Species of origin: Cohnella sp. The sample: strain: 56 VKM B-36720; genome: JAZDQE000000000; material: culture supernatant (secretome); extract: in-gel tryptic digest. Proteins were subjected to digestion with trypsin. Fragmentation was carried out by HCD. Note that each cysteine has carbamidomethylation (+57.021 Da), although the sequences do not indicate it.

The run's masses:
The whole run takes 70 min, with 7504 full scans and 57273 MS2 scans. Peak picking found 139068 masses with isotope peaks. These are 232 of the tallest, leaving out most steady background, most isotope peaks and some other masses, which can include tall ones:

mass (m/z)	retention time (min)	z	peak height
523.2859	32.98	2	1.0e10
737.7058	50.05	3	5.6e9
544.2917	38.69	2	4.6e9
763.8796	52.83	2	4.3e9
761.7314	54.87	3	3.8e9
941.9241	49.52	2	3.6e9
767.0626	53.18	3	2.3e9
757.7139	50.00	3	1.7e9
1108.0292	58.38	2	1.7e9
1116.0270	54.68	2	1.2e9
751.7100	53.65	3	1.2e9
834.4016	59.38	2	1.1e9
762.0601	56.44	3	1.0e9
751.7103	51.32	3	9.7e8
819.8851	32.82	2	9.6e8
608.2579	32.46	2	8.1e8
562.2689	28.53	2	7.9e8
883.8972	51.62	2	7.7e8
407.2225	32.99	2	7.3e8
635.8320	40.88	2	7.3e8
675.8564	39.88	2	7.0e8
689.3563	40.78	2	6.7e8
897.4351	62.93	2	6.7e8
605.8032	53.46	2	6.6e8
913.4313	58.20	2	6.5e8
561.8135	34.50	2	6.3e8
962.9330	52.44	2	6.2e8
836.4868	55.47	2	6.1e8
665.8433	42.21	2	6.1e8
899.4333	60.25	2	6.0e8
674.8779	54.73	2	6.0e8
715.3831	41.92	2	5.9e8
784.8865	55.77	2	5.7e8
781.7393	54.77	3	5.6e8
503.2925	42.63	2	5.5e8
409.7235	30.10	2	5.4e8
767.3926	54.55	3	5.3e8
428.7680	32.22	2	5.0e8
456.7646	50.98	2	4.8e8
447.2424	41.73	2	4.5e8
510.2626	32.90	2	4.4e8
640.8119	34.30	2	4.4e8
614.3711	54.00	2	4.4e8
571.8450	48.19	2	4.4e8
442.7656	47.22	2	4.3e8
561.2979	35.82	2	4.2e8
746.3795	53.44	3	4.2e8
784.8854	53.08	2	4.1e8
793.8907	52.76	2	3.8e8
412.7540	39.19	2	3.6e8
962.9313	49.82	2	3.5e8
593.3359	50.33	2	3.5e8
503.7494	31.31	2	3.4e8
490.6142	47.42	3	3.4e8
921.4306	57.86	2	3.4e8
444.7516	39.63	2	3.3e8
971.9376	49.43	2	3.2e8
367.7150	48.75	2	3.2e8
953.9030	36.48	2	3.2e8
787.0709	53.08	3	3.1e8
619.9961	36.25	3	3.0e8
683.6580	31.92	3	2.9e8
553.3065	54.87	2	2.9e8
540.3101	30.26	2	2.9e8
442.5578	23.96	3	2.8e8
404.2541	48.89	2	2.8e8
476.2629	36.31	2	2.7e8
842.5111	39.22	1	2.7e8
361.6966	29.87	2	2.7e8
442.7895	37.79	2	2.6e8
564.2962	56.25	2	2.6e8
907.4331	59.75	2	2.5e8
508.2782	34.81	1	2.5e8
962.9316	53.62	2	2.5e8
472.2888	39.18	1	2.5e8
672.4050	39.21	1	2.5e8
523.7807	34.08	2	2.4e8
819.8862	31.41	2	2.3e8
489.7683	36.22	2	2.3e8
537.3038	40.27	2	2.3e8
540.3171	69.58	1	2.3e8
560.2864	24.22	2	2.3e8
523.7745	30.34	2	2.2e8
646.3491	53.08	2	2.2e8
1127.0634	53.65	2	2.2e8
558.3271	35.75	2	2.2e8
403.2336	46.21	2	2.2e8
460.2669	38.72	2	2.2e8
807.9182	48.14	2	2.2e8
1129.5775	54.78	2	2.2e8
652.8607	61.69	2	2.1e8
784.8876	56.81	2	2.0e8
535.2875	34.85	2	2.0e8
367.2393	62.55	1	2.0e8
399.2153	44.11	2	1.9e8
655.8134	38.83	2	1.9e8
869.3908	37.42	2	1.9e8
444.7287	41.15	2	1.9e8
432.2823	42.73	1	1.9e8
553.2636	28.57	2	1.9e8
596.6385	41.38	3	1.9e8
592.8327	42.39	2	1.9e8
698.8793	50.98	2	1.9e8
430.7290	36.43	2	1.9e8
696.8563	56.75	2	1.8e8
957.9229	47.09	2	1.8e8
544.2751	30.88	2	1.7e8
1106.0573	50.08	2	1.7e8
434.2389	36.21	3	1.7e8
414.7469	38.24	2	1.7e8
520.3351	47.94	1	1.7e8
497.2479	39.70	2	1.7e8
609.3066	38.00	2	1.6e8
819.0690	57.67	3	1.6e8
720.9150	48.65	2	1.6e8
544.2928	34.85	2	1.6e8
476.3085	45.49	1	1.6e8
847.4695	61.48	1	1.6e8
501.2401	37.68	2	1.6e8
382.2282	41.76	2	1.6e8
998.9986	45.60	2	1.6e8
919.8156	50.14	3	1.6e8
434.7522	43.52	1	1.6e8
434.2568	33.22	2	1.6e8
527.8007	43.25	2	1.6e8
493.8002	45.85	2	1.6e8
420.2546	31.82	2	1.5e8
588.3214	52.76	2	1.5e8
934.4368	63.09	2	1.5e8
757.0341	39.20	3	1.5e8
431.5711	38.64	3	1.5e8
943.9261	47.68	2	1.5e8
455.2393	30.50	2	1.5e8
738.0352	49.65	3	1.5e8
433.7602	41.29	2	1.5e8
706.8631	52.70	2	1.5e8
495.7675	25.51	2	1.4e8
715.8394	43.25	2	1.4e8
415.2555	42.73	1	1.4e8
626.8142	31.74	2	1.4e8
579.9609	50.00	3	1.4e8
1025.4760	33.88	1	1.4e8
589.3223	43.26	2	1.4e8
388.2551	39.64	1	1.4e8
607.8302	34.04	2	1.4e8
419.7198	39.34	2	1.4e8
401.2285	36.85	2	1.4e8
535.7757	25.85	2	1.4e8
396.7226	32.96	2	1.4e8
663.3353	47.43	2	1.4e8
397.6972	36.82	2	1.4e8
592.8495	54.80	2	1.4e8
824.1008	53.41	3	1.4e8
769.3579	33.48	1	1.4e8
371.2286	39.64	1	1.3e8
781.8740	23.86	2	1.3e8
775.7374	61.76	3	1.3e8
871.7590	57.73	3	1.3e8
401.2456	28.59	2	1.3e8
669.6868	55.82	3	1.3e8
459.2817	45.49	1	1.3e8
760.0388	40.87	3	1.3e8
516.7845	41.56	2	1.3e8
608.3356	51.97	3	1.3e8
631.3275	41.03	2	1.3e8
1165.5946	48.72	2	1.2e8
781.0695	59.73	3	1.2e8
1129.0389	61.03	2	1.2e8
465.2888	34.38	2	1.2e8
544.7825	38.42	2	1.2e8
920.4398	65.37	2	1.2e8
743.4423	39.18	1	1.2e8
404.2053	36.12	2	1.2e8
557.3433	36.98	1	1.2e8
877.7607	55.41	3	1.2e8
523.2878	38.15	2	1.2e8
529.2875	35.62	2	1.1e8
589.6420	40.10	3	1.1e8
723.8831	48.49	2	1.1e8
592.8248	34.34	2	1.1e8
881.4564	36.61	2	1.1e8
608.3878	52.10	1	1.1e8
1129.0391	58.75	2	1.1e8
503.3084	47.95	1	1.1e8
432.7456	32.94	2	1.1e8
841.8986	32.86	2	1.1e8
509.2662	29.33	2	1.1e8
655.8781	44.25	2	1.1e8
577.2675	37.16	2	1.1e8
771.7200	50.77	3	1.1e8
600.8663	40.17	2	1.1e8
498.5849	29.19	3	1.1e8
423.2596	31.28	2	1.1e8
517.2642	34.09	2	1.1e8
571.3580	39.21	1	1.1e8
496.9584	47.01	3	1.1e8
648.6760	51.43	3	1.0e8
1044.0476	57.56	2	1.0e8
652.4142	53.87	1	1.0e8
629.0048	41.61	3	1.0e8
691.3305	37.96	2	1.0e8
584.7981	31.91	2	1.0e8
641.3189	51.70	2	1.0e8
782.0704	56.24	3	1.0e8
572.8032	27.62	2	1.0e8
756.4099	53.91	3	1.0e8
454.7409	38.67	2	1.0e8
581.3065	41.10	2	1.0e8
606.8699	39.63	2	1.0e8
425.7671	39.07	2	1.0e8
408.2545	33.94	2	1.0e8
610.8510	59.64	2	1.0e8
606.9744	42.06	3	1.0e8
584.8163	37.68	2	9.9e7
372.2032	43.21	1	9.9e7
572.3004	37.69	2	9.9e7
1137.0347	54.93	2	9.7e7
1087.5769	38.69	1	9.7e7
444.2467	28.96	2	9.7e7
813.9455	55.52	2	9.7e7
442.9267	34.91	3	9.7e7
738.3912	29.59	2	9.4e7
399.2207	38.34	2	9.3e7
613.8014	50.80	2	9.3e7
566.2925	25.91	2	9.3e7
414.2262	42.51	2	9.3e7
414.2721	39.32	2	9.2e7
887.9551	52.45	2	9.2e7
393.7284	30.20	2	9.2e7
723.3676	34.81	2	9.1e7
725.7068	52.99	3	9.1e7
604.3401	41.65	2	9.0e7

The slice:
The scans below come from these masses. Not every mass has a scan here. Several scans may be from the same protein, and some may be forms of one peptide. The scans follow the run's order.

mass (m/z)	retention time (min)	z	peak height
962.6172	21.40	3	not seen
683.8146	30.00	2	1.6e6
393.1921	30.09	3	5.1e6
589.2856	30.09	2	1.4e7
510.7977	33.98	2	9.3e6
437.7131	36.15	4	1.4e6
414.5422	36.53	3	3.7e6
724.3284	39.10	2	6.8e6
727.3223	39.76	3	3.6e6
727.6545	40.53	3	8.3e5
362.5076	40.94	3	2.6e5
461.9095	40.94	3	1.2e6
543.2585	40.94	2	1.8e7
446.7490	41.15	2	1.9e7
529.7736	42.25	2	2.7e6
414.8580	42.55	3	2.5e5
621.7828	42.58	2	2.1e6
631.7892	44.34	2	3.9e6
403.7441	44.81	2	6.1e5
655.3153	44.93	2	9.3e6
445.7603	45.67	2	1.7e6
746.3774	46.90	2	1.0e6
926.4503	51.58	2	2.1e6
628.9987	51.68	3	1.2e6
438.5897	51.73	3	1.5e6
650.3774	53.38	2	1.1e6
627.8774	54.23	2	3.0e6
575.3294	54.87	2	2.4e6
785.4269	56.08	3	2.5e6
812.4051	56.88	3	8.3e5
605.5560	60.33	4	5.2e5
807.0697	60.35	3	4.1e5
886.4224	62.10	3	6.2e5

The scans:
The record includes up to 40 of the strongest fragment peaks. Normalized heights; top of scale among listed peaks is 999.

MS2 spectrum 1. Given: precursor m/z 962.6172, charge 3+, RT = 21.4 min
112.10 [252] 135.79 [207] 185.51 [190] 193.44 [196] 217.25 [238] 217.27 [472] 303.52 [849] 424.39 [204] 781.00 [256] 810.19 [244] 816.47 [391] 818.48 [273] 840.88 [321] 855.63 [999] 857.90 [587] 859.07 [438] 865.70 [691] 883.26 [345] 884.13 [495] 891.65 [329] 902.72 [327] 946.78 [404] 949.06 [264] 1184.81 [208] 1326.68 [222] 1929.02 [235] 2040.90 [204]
Peak assignments: none
Ranked matches: not identified

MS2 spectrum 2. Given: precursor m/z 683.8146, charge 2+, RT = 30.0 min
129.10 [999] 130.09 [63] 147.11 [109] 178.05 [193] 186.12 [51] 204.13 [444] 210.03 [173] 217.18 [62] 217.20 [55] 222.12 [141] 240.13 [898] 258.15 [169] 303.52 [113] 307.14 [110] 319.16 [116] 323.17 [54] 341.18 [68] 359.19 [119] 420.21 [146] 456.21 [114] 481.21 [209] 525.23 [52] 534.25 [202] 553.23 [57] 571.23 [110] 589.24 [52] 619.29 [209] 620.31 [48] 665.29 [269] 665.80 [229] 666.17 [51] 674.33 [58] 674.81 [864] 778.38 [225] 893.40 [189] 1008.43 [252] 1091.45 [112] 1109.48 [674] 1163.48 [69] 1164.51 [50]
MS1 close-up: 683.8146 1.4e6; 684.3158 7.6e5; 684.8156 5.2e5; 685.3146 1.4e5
Peak assignments: 147.11: y1 +K | 204.13: y2 +G | 319.16: y3 +D | 420.21: y4 +T | 534.25: y5 +N | 778.38: y7 +LM | 893.40: y8 +D | 1008.43: y9 +D | 1109.48: y10 +T | 619.29: y11^2 +K | 258.15: b2 +EK | 359.19: b3 +T | 589.24: b5 +DD | 1163.48: b10 | 129.10: y1-18 | 130.09: y1-17 | 186.12: y2-18 | 240.13: b2-18 | 341.18: b3-18 | 456.21: b4-18 | 571.23: b5-18 | 674.81: parent-18^2
Ranked matches:
  EKTDDLMNTDGK 0.99

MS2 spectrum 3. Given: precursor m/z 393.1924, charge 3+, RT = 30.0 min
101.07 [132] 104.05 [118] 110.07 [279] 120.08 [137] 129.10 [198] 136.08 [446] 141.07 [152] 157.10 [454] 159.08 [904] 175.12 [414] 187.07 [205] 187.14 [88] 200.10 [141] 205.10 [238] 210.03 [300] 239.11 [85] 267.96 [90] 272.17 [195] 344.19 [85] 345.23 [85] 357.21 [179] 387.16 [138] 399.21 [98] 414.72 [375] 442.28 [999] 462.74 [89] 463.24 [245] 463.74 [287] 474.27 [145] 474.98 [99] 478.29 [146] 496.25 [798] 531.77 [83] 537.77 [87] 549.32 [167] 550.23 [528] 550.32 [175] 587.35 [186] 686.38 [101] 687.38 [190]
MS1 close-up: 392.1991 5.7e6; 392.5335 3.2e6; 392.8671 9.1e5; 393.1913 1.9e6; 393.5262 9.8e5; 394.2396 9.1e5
Peak assignments: 175.12: y1 +R | 345.23: y3 +GL | 442.28: y4 +P | 357.21: y6^2 +RD | 414.72: y7^2 +D | 496.25: y8^2 +Y | 531.77: y9^2 +A | 187.07: b2 +DA | 159.08: a2 | 387.16: internal-DRD | 550.23: internal-YDRD | 136.08: imm. Y
Ranked matches:
  DAYDRDPGLR 0.99

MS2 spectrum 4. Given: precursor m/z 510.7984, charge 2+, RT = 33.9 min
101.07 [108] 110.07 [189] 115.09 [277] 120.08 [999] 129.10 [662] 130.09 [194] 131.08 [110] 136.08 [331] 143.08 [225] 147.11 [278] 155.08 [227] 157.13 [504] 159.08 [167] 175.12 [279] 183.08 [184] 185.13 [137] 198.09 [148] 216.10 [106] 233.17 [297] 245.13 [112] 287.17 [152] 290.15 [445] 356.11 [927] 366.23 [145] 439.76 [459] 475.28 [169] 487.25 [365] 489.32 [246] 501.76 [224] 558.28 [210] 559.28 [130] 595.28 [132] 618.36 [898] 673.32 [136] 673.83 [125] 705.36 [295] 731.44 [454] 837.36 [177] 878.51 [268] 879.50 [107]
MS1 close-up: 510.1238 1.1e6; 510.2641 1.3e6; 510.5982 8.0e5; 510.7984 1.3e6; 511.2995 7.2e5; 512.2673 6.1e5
Peak assignments: 147.11: y1 +K | 489.32: y4 +SVR | 618.36: y5 +E | 731.44: y6 +I | 366.23: y6^2 | 878.51: y7 +F | 439.76: y7^2 | 475.28: y8^2 +A | 143.08: b2 +AA | 290.15: b3 +F | 129.10: y1-18 | 130.09: y1-17 | 115.09: a2 | 120.08: imm. F
Ranked matches:
  AAFIESVRK 0.99

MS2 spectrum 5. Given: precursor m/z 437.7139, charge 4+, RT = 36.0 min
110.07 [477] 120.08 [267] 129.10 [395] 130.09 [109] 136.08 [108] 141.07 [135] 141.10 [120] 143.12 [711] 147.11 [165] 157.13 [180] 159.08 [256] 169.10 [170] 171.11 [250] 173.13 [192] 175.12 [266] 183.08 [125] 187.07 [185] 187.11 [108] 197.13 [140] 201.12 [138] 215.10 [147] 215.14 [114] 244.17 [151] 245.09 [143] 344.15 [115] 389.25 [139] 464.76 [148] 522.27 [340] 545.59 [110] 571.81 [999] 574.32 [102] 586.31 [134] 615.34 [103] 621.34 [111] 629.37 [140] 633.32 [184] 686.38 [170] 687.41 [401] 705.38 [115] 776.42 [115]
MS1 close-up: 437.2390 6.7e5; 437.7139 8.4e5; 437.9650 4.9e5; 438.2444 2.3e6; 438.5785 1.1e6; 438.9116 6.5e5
Peak assignments: 545.59: y13^3 | 201.12: a2 | 110.07: imm. H | 120.08: imm. F
Ranked matches:
  LDKEGTFHHNWLHN 0.35
  YDTVHGTWDADIQVK 0.20

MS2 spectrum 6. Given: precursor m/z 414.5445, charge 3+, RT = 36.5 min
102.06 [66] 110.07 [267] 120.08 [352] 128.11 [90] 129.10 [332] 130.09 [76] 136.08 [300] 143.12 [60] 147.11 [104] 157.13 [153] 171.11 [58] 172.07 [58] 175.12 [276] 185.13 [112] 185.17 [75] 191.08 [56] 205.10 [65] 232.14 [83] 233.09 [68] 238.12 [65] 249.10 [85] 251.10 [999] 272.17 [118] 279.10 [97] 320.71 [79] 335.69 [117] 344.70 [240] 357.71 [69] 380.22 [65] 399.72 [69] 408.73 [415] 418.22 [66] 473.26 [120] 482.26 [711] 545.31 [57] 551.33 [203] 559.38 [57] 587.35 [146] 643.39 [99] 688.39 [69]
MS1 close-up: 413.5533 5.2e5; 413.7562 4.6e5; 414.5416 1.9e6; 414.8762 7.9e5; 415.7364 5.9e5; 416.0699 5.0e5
Peak assignments: 175.12: y1 +R | 551.33: y4 +TFK | 688.39: y5 +H | 344.70: y5^2 | 380.22: y6^2 +A | 408.73: y7^2 +G | 482.26: y8^2 +F | 279.10: b2 +DY | 335.69: y5-18^2 | 399.72: y7-18^2 | 473.26: y8-18^2 | 251.10: a2 | 205.10: internal-FG | 110.07: imm. H | 120.08: imm. F | 136.08: imm. Y
Ranked matches:
  DYFGAHTFKR 0.90

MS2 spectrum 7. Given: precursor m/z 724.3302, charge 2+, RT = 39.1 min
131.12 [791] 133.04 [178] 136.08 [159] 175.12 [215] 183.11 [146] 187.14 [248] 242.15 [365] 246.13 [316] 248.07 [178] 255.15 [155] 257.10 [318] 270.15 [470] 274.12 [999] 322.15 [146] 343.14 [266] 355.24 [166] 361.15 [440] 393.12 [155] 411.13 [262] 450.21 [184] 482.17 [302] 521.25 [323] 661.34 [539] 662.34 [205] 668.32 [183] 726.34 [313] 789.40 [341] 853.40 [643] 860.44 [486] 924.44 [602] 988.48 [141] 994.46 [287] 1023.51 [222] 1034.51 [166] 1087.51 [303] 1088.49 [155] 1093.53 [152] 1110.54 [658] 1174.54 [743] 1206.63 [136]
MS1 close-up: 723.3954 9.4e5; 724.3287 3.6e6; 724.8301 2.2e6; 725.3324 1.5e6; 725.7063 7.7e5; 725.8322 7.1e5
Peak assignments: 175.12: y1 +R | 322.15: y2 +M[Oxidation] | 450.21: y3 +Q | 521.25: y4 +A | 668.32: y5 +F | 853.40: y7 +QG | 924.44: y8 +A | 1087.51: y9 +Y | 1174.54: y10 +S | 274.12: b2 +IC | 361.15: b3 +S | 661.34: y6-64 | 789.40: y7-64 | 860.44: y8-64 | 1023.51: y9-64 | 1110.54: y10-64 | 343.14: b3-18 | 246.13: a2 | 248.07: internal-CS | 393.12: internal-CSY-18 | 411.13: internal-CSY | 482.17: internal-CSYA | 133.04: imm. C(cam) | 136.08: imm. Y
Ranked matches:
  ICSYAQGFAQM[Oxidation]R 0.99

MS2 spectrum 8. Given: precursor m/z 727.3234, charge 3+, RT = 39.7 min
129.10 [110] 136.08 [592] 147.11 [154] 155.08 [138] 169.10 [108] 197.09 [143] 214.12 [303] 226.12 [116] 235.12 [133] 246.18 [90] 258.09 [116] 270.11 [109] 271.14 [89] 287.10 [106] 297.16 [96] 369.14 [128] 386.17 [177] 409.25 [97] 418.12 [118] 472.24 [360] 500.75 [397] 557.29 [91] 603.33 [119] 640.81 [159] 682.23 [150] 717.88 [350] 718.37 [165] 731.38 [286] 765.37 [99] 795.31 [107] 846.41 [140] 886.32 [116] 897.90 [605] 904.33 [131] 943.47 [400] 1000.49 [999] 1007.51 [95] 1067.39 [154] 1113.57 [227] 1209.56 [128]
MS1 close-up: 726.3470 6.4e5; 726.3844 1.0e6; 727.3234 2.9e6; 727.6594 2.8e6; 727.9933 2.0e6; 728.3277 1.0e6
Peak assignments: 147.11: y1 +K | 246.18: y2 +V | 409.25: y3 +Y | 603.33: y5 +GH | 731.38: y7 +GA | 846.41: y8 +D | 943.47: y9 +P | 472.24: y9^2 | 1000.49: y10 +G | 500.75: y10^2 | 1113.57: y11 +I | 557.29: y11^2 | 897.90: y16^2 | 214.12: b2 +VN | 271.14: b3 +G | 386.17: b4 +D | 904.33: b8 | 1067.39: b9 +Y | 129.10: y1-18 | 197.09: b2-17 | 369.14: b4-17 | 886.32: b8-18 | 155.08: internal-GP | 258.09: internal-PC | 270.11: internal-GDP | 287.10: internal-NGD | 418.12: internal-PCC | 682.23: internal-PCCTY | 136.08: imm. Y
Ranked matches:
  VNGDPCCTYIGPDGAGHYVK 0.99

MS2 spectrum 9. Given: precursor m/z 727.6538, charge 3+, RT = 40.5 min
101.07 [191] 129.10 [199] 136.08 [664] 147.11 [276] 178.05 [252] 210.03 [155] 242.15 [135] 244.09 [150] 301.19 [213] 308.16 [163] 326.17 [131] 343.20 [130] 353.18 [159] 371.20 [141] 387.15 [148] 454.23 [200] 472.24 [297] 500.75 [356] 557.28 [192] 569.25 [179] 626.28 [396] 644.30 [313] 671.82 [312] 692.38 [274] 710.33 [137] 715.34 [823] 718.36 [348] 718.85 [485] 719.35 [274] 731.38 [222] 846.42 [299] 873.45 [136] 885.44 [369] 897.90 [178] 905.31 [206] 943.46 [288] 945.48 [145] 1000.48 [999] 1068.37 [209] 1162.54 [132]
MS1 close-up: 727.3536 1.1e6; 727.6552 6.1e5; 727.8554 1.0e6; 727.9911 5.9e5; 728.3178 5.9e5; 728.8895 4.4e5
Relative to scan 8, the neutral mass is about 0.99 Da heavier. Shared peaks include scan 8's y1, y7, y8, y9, y9^2, y10, y10^2 and y16^2. Shifted by that mass: scan 8's b4 to 387.15, b8 to 905.31, b9 to 1068.37.
Peak assignments: 147.11: y1 +K | 731.38: y7 | 846.42: y8 +D | 943.46: y9 +P | 472.24: y9^2 | 1000.48: y10 +G | 500.75: y10^2 | 897.90: y16^2 | 387.15: b4 | 905.31: b8 | 1068.37: b9 +Y | 129.10: y1-18 | 244.09: internal-DGA | 136.08: imm. Y
Ranked matches:
  VN[Deamidated]GDPCCTYIGPDGAGHYVK 0.90

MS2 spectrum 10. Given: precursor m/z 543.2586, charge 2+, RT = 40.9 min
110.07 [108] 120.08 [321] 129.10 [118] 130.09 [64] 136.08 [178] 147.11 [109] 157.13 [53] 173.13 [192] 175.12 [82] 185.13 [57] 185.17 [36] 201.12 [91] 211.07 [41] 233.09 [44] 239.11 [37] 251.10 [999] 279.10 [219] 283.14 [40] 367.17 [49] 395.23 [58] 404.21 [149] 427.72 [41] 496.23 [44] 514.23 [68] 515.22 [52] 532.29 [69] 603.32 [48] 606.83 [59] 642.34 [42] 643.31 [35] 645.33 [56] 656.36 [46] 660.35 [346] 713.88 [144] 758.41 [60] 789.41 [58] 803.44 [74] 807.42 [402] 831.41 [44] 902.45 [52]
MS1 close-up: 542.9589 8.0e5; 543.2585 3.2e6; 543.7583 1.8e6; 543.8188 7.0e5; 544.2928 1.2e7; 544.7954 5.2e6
Against scan 6, the neutral mass is about 156.11 Da lighter. Shared peaks include scan 6's b2. Shifted by that mass, divided by the ion's charge: scan 6's y5 to 532.29 (y4 here), y8^2 to 404.21 (y7^2 here).
Peak assignments: 147.11: y1 +K | 395.23: y3 +TF | 532.29: y4 +H | 603.32: y5 +A | 660.35: y6 +G | 807.42: y7 +F | 404.21: y7^2 | 279.10: b2 +DY | 129.10: y1-18 | 130.09: y1-17 | 642.34: y6-18 | 789.41: y7-18 | 251.10: a2 | 239.11: internal-HT | 367.17: internal-GAHT | 110.07: imm. H | 120.08: imm. F | 136.08: imm. Y
Ranked matches:
  DYFGAHTFK 0.99

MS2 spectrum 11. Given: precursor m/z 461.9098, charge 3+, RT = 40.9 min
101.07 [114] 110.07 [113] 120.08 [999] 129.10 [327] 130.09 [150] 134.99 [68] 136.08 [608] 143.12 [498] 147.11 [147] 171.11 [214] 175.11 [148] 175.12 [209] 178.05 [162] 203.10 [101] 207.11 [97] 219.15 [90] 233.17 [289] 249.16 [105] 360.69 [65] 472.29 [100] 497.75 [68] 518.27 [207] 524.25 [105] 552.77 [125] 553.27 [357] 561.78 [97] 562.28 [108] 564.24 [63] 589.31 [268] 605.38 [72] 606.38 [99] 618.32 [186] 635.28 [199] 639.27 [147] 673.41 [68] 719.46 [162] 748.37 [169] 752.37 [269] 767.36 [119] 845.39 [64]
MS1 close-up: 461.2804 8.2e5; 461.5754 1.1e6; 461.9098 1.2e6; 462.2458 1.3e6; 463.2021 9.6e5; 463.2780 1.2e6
Peak assignments: 524.25: y4 | 639.27: y5 +D | 767.36: y6 +K | 497.75: y8^2 +NI | 561.78: y9^2 +Q | 618.32: y10^2 +L | 552.77: y9-18^2 | 553.27: y9-17^2 | 233.17: a2 | 101.07: imm. Q | 120.08: imm. F | 136.08: imm. Y | 562.28: y9^2 isotope
Ranked matches:
  FLQNIKDAYDR as its M+1 isotope 0.99

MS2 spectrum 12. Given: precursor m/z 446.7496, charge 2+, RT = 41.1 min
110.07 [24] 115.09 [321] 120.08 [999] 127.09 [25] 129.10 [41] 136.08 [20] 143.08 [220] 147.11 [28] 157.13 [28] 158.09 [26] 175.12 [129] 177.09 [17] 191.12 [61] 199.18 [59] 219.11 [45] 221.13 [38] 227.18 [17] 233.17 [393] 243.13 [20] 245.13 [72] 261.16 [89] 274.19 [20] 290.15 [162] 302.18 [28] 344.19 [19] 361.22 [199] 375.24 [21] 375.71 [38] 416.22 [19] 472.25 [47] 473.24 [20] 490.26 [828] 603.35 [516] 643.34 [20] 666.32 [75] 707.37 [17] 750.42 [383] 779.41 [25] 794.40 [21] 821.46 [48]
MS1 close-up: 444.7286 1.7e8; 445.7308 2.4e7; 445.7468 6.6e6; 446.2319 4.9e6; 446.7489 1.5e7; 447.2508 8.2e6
Relative to scan 4, the neutral mass is about 128.10 Da lighter. The peaks in common include that scan's b2 and b3. Shifted by that mass, divided by the ion's charge: that scan's y4 to 361.22 (y3 here), y5 to 490.26 (y4 here), y6 to 603.35 (y5 here), y6^2 to 302.18 (y5^2 here), y7 to 750.42 (y6 here).
Peak assignments: 175.12: y1 +R | 274.19: y2 +V | 361.22: y3 +S | 490.26: y4 +E | 603.35: y5 +I | 302.18: y5^2 | 750.42: y6 +F | 375.71: y6^2 | 821.46: y7 +A | 143.08: b2 +AA | 290.15: b3 +F | 158.09: y1-17 | 344.19: y3-17 | 472.25: y4-18 | 115.09: a2 | 191.12: internal-AF-28 | 219.11: internal-AF | 233.17: internal-FI-28 | 243.13: internal-IE | 261.16: internal-FI | 120.08: imm. F
Ranked matches:
  AAFIESVR 0.99

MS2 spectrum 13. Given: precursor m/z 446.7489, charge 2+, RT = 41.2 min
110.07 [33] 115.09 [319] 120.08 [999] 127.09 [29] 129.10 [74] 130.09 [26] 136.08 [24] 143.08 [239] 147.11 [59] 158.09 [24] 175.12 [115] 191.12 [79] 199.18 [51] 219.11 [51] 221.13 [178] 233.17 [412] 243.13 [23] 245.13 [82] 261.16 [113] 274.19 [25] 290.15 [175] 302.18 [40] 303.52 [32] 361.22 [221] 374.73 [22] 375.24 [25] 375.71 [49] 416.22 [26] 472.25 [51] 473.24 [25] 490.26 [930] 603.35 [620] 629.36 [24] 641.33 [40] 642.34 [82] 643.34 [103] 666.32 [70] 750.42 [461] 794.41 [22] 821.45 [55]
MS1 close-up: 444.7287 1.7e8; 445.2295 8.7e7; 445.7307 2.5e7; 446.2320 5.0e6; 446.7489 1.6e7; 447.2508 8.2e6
Same precursor as scan 12 and at about the same time. The peaks in common include that scan's y2, y3, y4, y5, y5^2, y6, y6^2 and y7.
Peak assignments: 175.12: y1 +R | 274.19: y2 +V | 361.22: y3 +S | 490.26: y4 +E | 603.35: y5 +I | 302.18: y5^2 | 750.42: y6 +F | 375.71: y6^2 | 821.45: y7 +A | 143.08: b2 +AA | 290.15: b3 +F | 158.09: y1-17 | 472.25: y4-18 | 115.09: a2 | 191.12: internal-AF-28 | 219.11: internal-AF | 233.17: internal-FI-28 | 243.13: internal-IE | 261.16: internal-FI | 120.08: imm. F
Ranked matches:
  AAFIESVR 0.99

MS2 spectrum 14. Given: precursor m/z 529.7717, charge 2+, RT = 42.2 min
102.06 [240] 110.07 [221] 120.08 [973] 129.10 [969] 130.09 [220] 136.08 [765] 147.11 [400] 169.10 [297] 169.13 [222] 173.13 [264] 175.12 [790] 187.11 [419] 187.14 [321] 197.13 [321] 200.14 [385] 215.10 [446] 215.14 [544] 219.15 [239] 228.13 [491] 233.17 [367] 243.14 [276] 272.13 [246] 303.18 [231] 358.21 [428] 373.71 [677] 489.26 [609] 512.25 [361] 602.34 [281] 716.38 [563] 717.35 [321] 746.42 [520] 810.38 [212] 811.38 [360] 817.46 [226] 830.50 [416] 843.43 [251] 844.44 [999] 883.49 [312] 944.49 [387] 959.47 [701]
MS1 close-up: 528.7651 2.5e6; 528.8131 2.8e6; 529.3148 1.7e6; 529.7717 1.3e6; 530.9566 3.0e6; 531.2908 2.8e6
Peak assignments: 175.12: y1 +R | 303.18: y2 +Q | 489.26: y3 +W | 602.34: y4 +L | 716.38: y5 +N | 844.44: y7 +GA | 959.47: y8 +D | 215.10: b2 +VD | 272.13: b3 +G | 187.11: a2
Ranked matches:
  VDGANLWQR 0.90

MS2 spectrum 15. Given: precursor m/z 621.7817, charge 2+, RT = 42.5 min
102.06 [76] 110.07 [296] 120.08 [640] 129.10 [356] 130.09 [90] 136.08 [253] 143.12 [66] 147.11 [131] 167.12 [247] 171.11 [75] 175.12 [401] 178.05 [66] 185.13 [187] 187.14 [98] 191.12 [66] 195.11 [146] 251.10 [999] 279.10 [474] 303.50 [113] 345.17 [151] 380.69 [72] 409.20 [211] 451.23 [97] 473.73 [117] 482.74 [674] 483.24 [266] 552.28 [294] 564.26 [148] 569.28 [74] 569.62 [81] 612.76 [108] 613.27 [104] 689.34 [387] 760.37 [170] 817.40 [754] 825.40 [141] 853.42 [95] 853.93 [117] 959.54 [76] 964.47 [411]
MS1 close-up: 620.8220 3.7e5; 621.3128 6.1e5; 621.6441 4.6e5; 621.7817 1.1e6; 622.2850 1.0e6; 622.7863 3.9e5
Peak assignments: 175.12: y1 +R | 451.23: y3 +FE | 552.28: y4 +T | 689.34: y5 +H | 345.17: y5^2 | 760.37: y6 +A | 380.69: y6^2 | 817.40: y7 +G | 409.20: y7^2 | 964.47: y8 +F | 482.74: y8^2 | 564.26: y9^2 +Y | 279.10: b2 +DY | 473.73: y8-18^2 | 251.10: a2 | 613.27: parent-17^2 | 102.06: imm. E | 110.07: imm. H | 120.08: imm. F | 136.08: imm. Y
Ranked matches:
  DYFGAHTFER 0.99

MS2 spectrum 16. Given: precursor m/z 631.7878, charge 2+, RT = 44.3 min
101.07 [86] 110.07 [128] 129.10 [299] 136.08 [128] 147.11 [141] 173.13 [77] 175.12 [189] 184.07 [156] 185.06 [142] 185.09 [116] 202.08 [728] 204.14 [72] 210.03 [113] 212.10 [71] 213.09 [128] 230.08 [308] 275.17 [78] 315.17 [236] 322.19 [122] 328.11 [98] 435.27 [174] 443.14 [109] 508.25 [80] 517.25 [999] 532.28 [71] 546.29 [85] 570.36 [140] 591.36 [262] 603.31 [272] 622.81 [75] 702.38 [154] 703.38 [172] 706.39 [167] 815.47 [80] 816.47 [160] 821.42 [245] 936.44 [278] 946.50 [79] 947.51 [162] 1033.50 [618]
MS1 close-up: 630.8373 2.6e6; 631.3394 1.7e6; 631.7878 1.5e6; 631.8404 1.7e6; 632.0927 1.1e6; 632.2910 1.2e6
Peak assignments: 175.12: y1 +R | 322.19: y2 +F | 435.27: y3 +I | 591.36: y5 +GV | 706.39: y6 +D | 821.42: y7 +D | 936.44: y8 +D | 1033.50: y9 +P | 517.25: y9^2 | 230.08: b2 +ND | 508.25: y9-18^2 | 202.08: a2 | 185.09: internal-DP-28 | 213.09: internal-DP | 328.11: internal-DPD | 443.14: internal-DPDD
Ranked matches:
  NDPDDDGVIFR 0.99
Apparently also in the isolation window: SNIMLVGPTGSGK [z=2] - 147.11: y1 | 204.14: y2 | 315.17: b3 | 603.31: y7 | 702.38: y8 | 815.47: y9 | 946.50: y10

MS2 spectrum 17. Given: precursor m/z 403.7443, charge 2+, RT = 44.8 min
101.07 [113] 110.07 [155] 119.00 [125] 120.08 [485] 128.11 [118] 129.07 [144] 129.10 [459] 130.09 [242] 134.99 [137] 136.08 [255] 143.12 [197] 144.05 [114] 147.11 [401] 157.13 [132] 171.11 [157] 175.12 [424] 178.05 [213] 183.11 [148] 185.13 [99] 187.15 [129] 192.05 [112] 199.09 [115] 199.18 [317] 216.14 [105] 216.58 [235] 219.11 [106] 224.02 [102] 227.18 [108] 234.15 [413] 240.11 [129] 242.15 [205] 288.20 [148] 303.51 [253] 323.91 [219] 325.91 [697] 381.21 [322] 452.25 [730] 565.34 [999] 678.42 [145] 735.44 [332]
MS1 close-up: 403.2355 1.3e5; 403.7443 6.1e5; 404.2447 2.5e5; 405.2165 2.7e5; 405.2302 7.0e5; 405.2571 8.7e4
Peak assignments: 147.11: y1 +K | 234.15: y2 +S | 452.25: y4 +FA | 565.34: y5 +L | 171.11: b1 +[Acetyl]-K | 242.15: b2 +A | 129.10: y1-18 | 130.09: y1-17 | 216.14: y2-18 | 143.12: a1 | 120.08: imm. F
Ranked matches:
  [Acetyl]-KALFASK 0.90

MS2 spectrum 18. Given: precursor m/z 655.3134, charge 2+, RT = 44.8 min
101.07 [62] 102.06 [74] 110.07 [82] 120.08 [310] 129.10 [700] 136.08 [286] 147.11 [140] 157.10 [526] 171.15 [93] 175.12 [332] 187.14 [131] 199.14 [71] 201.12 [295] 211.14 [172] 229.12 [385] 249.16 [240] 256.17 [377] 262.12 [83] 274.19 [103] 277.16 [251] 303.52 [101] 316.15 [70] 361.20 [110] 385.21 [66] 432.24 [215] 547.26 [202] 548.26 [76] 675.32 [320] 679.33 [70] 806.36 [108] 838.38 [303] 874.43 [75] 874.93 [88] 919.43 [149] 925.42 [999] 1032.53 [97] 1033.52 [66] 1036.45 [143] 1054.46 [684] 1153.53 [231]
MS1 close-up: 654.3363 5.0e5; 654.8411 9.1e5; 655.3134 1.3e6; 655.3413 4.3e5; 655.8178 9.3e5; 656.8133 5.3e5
Peak assignments: 175.12: y1 +R | 361.20: y2 +W | 432.24: y3 +A | 547.26: y4 +D | 675.32: y5 +Q | 838.38: y6 +Y | 925.42: y7 +S | 1054.46: y8 +E | 1153.53: y9 +V | 157.10: b2 +GV | 256.17: b3 +V | 385.21: b4 +E | 1036.45: y8-18 | 129.10: a2 | 171.15: internal-VV-28 | 199.14: internal-VV | 201.12: internal-VE-28 | 229.12: internal-VE | 316.15: internal-VES | 101.07: imm. Q | 102.06: imm. E | 136.08: imm. Y
Ranked matches:
  GVVESYQDAWR 0.99

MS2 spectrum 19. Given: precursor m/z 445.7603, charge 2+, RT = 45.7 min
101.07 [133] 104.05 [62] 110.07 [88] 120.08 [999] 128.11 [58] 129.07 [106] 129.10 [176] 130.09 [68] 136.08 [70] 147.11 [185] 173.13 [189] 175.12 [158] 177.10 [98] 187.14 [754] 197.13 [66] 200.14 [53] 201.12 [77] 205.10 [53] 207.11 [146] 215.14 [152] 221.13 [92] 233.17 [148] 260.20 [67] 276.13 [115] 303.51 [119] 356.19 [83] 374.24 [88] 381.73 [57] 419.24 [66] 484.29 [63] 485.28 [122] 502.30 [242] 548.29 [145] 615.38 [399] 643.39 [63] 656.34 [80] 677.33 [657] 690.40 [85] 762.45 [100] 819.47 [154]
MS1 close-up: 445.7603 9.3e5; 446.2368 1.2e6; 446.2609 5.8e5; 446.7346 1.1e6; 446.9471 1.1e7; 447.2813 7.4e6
Peak assignments: 147.11: y1 +K | 260.20: y2 +I | 374.24: y3 +N | 502.30: y4 +Q | 615.38: y5 +L | 762.45: y6 +F | 381.73: y6^2 | 819.47: y7 +G | 129.07: b2 +AG | 276.13: b3 +F | 129.10: y1-18 | 130.09: y1-17 | 484.29: y4-18 | 485.28: y4-17 | 101.07: a2 | 177.10: internal-GF-28 | 205.10: internal-GF | 356.19: internal-LQN | 120.08: imm. F
Ranked matches:
  AGFLQNIK 0.99

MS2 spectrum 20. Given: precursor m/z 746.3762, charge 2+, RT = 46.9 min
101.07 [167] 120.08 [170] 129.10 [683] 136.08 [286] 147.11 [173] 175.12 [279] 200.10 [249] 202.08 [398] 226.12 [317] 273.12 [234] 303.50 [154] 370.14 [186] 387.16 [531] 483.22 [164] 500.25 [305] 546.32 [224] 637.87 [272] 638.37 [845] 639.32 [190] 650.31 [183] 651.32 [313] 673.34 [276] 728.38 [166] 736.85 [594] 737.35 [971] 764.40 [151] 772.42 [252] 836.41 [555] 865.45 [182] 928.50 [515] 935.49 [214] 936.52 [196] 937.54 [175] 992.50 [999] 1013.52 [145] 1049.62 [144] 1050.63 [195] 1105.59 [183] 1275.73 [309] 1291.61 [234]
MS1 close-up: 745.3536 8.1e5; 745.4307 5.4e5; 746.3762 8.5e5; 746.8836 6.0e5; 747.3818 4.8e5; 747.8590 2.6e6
Peak assignments: 175.12: y1 +R | 737.35: y7 | 836.41: y8 +V | 935.49: y9 +V | 992.50: y10 +G | 1105.59: y11 +I | 202.08: b2 +SN | 273.12: b3 +A | 387.16: b4 +N | 500.25: b5 +I | 673.34: y7-64 | 772.42: y8-64 | 928.50: y10-64 | 370.14: b4-17 | 483.22: b5-17 | 639.32: b7-17
Ranked matches:
  SNANIGVVGM[Oxidation]AVMGR 0.50
  SNANIGVVGMAVM[Oxidation]GR 0.45

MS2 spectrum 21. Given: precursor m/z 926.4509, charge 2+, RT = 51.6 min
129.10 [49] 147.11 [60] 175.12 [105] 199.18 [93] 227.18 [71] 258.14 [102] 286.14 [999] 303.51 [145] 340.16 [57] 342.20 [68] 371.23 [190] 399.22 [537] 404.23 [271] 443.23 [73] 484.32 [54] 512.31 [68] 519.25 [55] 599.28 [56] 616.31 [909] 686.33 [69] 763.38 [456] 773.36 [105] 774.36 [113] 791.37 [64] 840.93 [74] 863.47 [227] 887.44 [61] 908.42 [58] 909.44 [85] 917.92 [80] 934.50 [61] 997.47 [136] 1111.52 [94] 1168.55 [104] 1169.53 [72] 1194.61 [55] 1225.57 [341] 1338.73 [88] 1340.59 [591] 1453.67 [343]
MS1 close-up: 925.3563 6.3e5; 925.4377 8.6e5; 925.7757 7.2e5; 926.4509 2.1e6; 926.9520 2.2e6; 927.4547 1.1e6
Peak assignments: 175.12: y1 +R | 404.23: y3 +TQ | 519.25: y4 +D | 616.31: y5 +P | 763.38: y6 +F | 997.47: y8 +AY | 1111.52: y9 +N | 1168.55: y10 +G | 1225.57: y11 +G | 1340.59: y12 +D | 1453.67: y13 +I | 286.14: b3 +GDI | 399.22: b4 +I | 512.31: b5 +I | 599.28: y5-17 | 908.42: y7-18 | 909.44: b10-17 | 258.14: a3 | 371.23: a4 | 484.32: a5 | 199.18: internal-II-28 | 227.18: internal-II | 342.20: internal-DII
Ranked matches:
  GDIIIDGGNAYFPDTQR 0.65
  GDILIDGGNAYFPDTQR 0.30

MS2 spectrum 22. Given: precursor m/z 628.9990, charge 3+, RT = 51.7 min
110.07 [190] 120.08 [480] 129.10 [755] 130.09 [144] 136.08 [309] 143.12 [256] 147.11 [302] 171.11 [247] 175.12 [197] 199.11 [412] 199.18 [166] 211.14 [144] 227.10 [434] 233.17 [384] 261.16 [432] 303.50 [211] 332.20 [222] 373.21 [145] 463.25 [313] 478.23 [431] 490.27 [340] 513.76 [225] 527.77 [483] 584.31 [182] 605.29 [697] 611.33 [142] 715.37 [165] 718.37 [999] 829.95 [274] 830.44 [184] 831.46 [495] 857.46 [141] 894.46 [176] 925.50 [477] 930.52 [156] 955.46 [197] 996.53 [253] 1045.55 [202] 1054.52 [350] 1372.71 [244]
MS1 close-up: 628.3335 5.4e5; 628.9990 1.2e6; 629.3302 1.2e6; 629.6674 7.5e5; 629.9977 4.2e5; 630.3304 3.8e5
Peak assignments: 147.11: y1 +K | 332.20: y3 +GQ | 490.27: y5 +SA | 605.29: y6 +D | 718.37: y7 +L | 831.46: y8 +I | 930.52: y9 +V | 1045.55: y10 +D | 1372.71: y13 +PMV | 829.95: y16^2 +TGK | 894.46: y17^2 +E | 227.10: b2 +PE | 955.46: b9 | 478.23: b9^2 | 1054.52: b10 +V | 527.77: b10^2 | 584.31: b11^2 +I | 129.10: y1-18 | 130.09: y1-17 | 199.11: a2
Ranked matches:
  PETGKPMVDVILDSAGQK 0.99

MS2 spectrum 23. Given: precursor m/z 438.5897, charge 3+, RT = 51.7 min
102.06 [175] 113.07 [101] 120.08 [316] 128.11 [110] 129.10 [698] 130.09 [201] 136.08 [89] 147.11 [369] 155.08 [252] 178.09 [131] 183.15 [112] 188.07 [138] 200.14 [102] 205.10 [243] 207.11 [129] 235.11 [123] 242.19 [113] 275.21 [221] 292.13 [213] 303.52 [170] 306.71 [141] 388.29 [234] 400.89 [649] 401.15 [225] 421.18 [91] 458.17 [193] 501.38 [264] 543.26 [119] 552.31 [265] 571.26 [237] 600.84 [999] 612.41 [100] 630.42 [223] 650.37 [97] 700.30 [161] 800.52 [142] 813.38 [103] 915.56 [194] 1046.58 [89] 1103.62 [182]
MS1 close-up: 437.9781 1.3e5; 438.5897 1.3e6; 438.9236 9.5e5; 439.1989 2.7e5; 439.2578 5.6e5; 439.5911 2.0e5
Peak assignments: 147.11: y1 +K | 275.21: y2 +K | 388.29: y3 +L | 501.38: y4 +I | 630.42: y5 +E | 800.52: y7 +GL | 915.56: y8 +D | 1046.58: y9 +M | 1103.62: y10 +G | 552.31: y10^2 | 600.84: y11^2 +P | 400.89: y11^3 | 571.26: b6 | 813.38: b8 +LE | 129.10: y1-18 | 130.09: y1-17 | 612.41: y5-18 | 306.71: y5-18^2 | 183.15: a2 | 543.26: a6 | 155.08: internal-PG | 242.19: internal-LK | 401.15: internal-PGMD | 458.17: internal-PGMDG | 102.06: imm. E
Ranked matches:
  IPGMDGLEILKK 0.99

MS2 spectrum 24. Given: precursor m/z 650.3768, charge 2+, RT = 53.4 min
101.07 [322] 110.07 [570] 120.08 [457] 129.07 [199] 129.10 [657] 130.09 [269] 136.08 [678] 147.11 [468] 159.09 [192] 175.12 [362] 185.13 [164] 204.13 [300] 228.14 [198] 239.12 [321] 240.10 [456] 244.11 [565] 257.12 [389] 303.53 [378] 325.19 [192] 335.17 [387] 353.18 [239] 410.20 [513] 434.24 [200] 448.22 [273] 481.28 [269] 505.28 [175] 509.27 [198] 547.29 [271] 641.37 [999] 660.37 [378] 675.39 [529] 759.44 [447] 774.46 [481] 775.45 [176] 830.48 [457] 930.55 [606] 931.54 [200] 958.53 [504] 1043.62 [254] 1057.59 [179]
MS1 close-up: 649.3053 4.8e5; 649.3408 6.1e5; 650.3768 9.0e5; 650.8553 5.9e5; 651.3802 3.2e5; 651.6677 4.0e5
Peak assignments: 147.11: y1 +K | 204.13: y2 +G | 335.17: y3 +M | 434.24: y4 +V | 505.28: y5 +A | 675.39: y7 +GL | 774.46: y8 +V | 930.55: y10 +GV | 1043.62: y11 +I | 257.12: b2 +QQ | 129.10: y1-18 | 130.09: y1-17 | 239.12: b2-18 | 240.10: b2-17 | 353.18: b3-17 | 410.20: b4-17 | 509.27: b5-17 | 101.07: a1 | 641.37: parent-18^2 | 185.13: internal-LA
Ranked matches:
  QQIGVVGLAVMGK 0.99

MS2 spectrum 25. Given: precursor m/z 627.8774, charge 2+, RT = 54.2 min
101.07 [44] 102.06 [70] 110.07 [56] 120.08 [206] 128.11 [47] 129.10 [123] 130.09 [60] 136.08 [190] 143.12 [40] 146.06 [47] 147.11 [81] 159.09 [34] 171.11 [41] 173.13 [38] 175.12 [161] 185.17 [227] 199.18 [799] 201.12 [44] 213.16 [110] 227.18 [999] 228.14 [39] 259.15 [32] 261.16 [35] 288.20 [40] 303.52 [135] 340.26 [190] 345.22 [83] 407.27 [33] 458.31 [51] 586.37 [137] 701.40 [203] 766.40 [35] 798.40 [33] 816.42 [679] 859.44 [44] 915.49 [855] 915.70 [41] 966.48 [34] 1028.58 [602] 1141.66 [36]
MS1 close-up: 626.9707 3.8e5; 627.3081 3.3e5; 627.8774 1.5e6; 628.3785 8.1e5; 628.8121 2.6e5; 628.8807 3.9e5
Peak assignments: 175.12: y1 +R | 288.20: y2 +I | 345.22: y3 +G | 458.31: y4 +I | 586.37: y5 +Q | 701.40: y6 +D | 816.42: y7 +D | 915.49: y8 +V | 1028.58: y9 +I | 1141.66: y10 +L | 227.18: b2 +LL | 340.26: b3 +I | 199.18: a2 | 143.12: internal-IG-28 | 171.11: internal-IG | 185.17: internal-IV-28 | 213.16: internal-IV | 101.07: imm. Q
Ranked matches:
  LLIVDDQIGIR 0.99

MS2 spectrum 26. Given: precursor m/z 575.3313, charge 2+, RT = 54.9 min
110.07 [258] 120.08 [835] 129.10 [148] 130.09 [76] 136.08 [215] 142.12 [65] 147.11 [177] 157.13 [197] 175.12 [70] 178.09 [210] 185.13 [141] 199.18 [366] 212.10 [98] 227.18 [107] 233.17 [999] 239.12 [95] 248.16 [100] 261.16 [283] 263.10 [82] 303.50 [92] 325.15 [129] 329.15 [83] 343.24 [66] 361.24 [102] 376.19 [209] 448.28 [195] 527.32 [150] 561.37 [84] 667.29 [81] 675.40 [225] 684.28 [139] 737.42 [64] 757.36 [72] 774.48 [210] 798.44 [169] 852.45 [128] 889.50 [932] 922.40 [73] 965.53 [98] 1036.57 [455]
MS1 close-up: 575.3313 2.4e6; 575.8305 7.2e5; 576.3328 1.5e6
Peak assignments: 147.11: y1 +K | 248.16: y2 +T | 361.24: y3 +L | 448.28: y4 +S | 561.37: y5 +L | 675.40: y6 +N | 774.48: y7 +V | 889.50: y8 +D | 1036.57: y9 +F | 261.16: b2 +IF | 376.19: b3 +D | 129.10: y1-18 | 130.09: y1-17 | 343.24: y3-18 | 233.17: a2 | 263.10: internal-FD | 329.15: internal-DVN | 120.08: imm. F
Ranked matches:
  IFDVNLSLTK 0.99

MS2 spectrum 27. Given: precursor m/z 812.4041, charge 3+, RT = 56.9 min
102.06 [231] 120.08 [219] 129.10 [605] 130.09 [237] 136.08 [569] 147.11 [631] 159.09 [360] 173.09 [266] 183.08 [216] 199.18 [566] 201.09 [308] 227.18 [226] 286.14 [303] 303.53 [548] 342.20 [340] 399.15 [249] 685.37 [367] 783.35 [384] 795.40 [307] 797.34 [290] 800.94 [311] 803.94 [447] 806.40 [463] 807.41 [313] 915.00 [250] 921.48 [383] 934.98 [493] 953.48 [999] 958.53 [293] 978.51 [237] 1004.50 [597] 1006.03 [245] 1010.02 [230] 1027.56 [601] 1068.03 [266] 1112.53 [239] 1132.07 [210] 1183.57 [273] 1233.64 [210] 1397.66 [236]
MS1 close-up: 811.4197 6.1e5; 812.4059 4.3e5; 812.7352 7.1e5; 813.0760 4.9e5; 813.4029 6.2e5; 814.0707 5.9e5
Peak assignments: 1004.50: y8 | 1233.64: y10 +TK | 953.48: y16^2 | 1010.02: y17^2 +L | 201.09: b2 +EA | 921.48: y16-64^2 | 183.08: b2-18 | 399.15: b4-18 | 102.06: a1 | 173.09: a2 | 806.40: parent-18^3 | 286.14: internal-DLG | 120.08: imm. F
Ranked matches:
  EATDLGALM[Oxidation]HFTKPFDIDELR 0.90

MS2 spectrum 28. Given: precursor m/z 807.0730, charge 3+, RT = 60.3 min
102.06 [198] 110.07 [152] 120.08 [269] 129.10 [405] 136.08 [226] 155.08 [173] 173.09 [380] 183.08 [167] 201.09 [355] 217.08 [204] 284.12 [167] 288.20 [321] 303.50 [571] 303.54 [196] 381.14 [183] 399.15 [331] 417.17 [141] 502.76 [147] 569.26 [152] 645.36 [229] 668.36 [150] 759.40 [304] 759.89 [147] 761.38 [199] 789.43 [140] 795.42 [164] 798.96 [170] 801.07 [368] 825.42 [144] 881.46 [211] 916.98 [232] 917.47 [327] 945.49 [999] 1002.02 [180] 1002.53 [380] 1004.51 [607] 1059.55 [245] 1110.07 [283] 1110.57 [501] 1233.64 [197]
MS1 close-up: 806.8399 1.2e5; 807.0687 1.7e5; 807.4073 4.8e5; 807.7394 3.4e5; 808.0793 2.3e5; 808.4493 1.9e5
Against scan 27, the neutral mass is about 15.99 Da lighter. Recurring here: that scan's b2, y8 and y10. Moved by the same mass, divided by the ion's charge: scan 27's y16^2 to 945.49, y17^2 to 1002.02.
Peak assignments: 288.20: y2 +LR | 645.36: y5 +IDE | 1004.51: y8 +PFD | 502.76: y8^2 | 1233.64: y10 +TK | 759.40: y12^2 +HF | 881.46: y14^2 +LM | 916.98: y15^2 +A | 945.49: y16^2 +G | 1002.02: y17^2 +L | 1059.55: y18^2 +D | 1110.07: y19^2 +T | 201.09: b2 +EA | 417.17: b4 +TD | 183.08: b2-18 | 284.12: b3-18 | 399.15: b4-18 | 569.26: b6-18 | 102.06: a1 | 173.09: a2 | 801.07: parent-18^3 | 217.08: internal-TD | 110.07: imm. H | 120.08: imm. F | 917.47: y15^2 isotope | 1002.53: y17^2 isotope | 1110.57: y19^2 isotope
Ranked matches:
  EATDLGALMHFTKPFDIDELR 0.99

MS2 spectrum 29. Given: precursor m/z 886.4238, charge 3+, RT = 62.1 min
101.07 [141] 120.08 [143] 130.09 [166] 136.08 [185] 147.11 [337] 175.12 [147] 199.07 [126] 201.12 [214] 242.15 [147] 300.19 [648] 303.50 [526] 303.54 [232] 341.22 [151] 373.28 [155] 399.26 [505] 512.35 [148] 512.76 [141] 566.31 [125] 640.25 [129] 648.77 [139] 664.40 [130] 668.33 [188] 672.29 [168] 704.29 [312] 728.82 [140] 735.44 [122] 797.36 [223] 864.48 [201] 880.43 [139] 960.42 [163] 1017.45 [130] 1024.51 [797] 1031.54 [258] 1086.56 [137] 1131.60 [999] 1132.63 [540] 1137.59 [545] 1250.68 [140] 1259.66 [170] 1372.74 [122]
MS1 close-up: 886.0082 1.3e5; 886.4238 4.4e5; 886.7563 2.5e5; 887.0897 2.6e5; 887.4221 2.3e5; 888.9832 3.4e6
Peak assignments: 147.11: y1 +K | 373.28: y3 +LL | 664.40: y5 +YQ | 735.44: y6 +A | 864.48: y7 +E | 1024.51: y8 +C | 512.76: y8^2 | 1137.59: y9 +I | 1250.68: y10 +L | 668.33: b6 | 797.36: b7 +E | 960.42: b8 +Y | 1017.45: b9 +G | 640.25: b11^2 +DM[Oxidation] | 704.29: b12^2 +Q | 130.09: y1-17 | 880.43: parent-18^3 | 242.15: internal-QL | 101.07: imm. Q | 136.08: imm. Y
Ranked matches:
  M[Oxidation]VHNGIEYGDM[Oxidation]QLICEAYQLLK 0.99

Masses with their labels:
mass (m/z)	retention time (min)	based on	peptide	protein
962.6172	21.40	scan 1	unknown	-
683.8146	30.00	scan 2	EKTDDLMNTDGK	gndA
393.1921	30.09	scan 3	DAYDRDPGLR	gndA
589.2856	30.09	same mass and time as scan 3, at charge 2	DAYDRDPGLR	gndA
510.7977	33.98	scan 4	AAFIESVRK	gndA
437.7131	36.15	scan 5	LDKEGTFHHNWLHN (only a guess)	gndA, if the peptide is right
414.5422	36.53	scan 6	DYFGAHTFKR	gndA
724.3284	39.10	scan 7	ICSYAQGFAQM[Oxidation]R	gndA
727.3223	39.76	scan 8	VNGDPCCTYIGPDGAGHYVK	gndA
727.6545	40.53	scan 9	VN[Deamidated]GDPCCTYIGPDGAGHYVK	gndA
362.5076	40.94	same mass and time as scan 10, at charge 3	DYFGAHTFK	gndA
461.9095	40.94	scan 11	FLQNIKDAYDR as its M+1 isotope	gndA
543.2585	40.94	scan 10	DYFGAHTFK	gndA
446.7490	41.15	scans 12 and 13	AAFIESVR	gndA
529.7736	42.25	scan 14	VDGANLWQR	Sugar ABC transporter permease (A0ABT6TEX8)
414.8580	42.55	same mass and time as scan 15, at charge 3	DYFGAHTFER	a variant or close relative of gndA
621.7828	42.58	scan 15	DYFGAHTFER	a variant or close relative of gndA
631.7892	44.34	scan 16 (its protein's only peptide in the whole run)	NDPDDDGVIFR	DUF1292 domain-containing protein (A0ABT6TI29) (rests on one peptide)
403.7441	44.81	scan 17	[Acetyl]-KALFASK	gndA
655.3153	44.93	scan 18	GVVESYQDAWR	a variant or close relative of gndA
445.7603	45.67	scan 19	AGFLQNIK	a variant or close relative of gndA
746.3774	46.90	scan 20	SNANIGVVGM[Oxidation]AVMGR (site uncertain)	gndA
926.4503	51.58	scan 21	GDIIIDGGNAYFPDTQR (I or L uncertain)	gndA
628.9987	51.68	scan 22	PETGKPMVDVILDSAGQK	gndA
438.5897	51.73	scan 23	IPGMDGLEILKK	Response regulator (A0ABT6TSF4)
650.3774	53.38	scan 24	QQIGVVGLAVMGK	a variant or close relative of gndA
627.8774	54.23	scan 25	LLIVDDQIGIR	Response regulator (A0ABT6TSF4)
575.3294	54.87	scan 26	IFDVNLSLTK	Sugar ABC transporter permease (A0ABT6TEX8)
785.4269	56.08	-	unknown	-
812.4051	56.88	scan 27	EATDLGALM[Oxidation]HFTKPFDIDELR	Response regulator (A0ABT6TSF4)
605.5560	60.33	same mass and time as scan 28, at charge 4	EATDLGALMHFTKPFDIDELR	Response regulator (A0ABT6TSF4)
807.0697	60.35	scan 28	EATDLGALMHFTKPFDIDELR	Response regulator (A0ABT6TSF4)
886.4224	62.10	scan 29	M[Oxidation]VHNGIEYGDM[Oxidation]QLICEAYQLLK	gndA

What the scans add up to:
- Scans 2, 3, 4, 6, 7, 8, 9, 10, 11, 12, 13, 15, 17, 18, 19, 20, 21, 22, 24 and 29: 18 peptides of 6-phosphogluconate dehydrogenase, decarboxylating (gndA, A0ABT6TKZ3, Cohnella hashimotonis) or of its close relatives. Scan 5 may belong here too.
- Scans 14 and 26: 2 peptides of Sugar ABC transporter permease (KB449_10495, A0ABT6TEX8, Cohnella hashimotonis). These scans cover residues 190-198 and 225-234 of its 290 residues.
- Scans 23, 25, 27 and 28: 3 peptides of Response regulator (KB449_28260, A0ABT6TSF4, Cohnella hashimotonis). These scans cover residues 6-16, 57-68 and 92-112 of its 132 residues.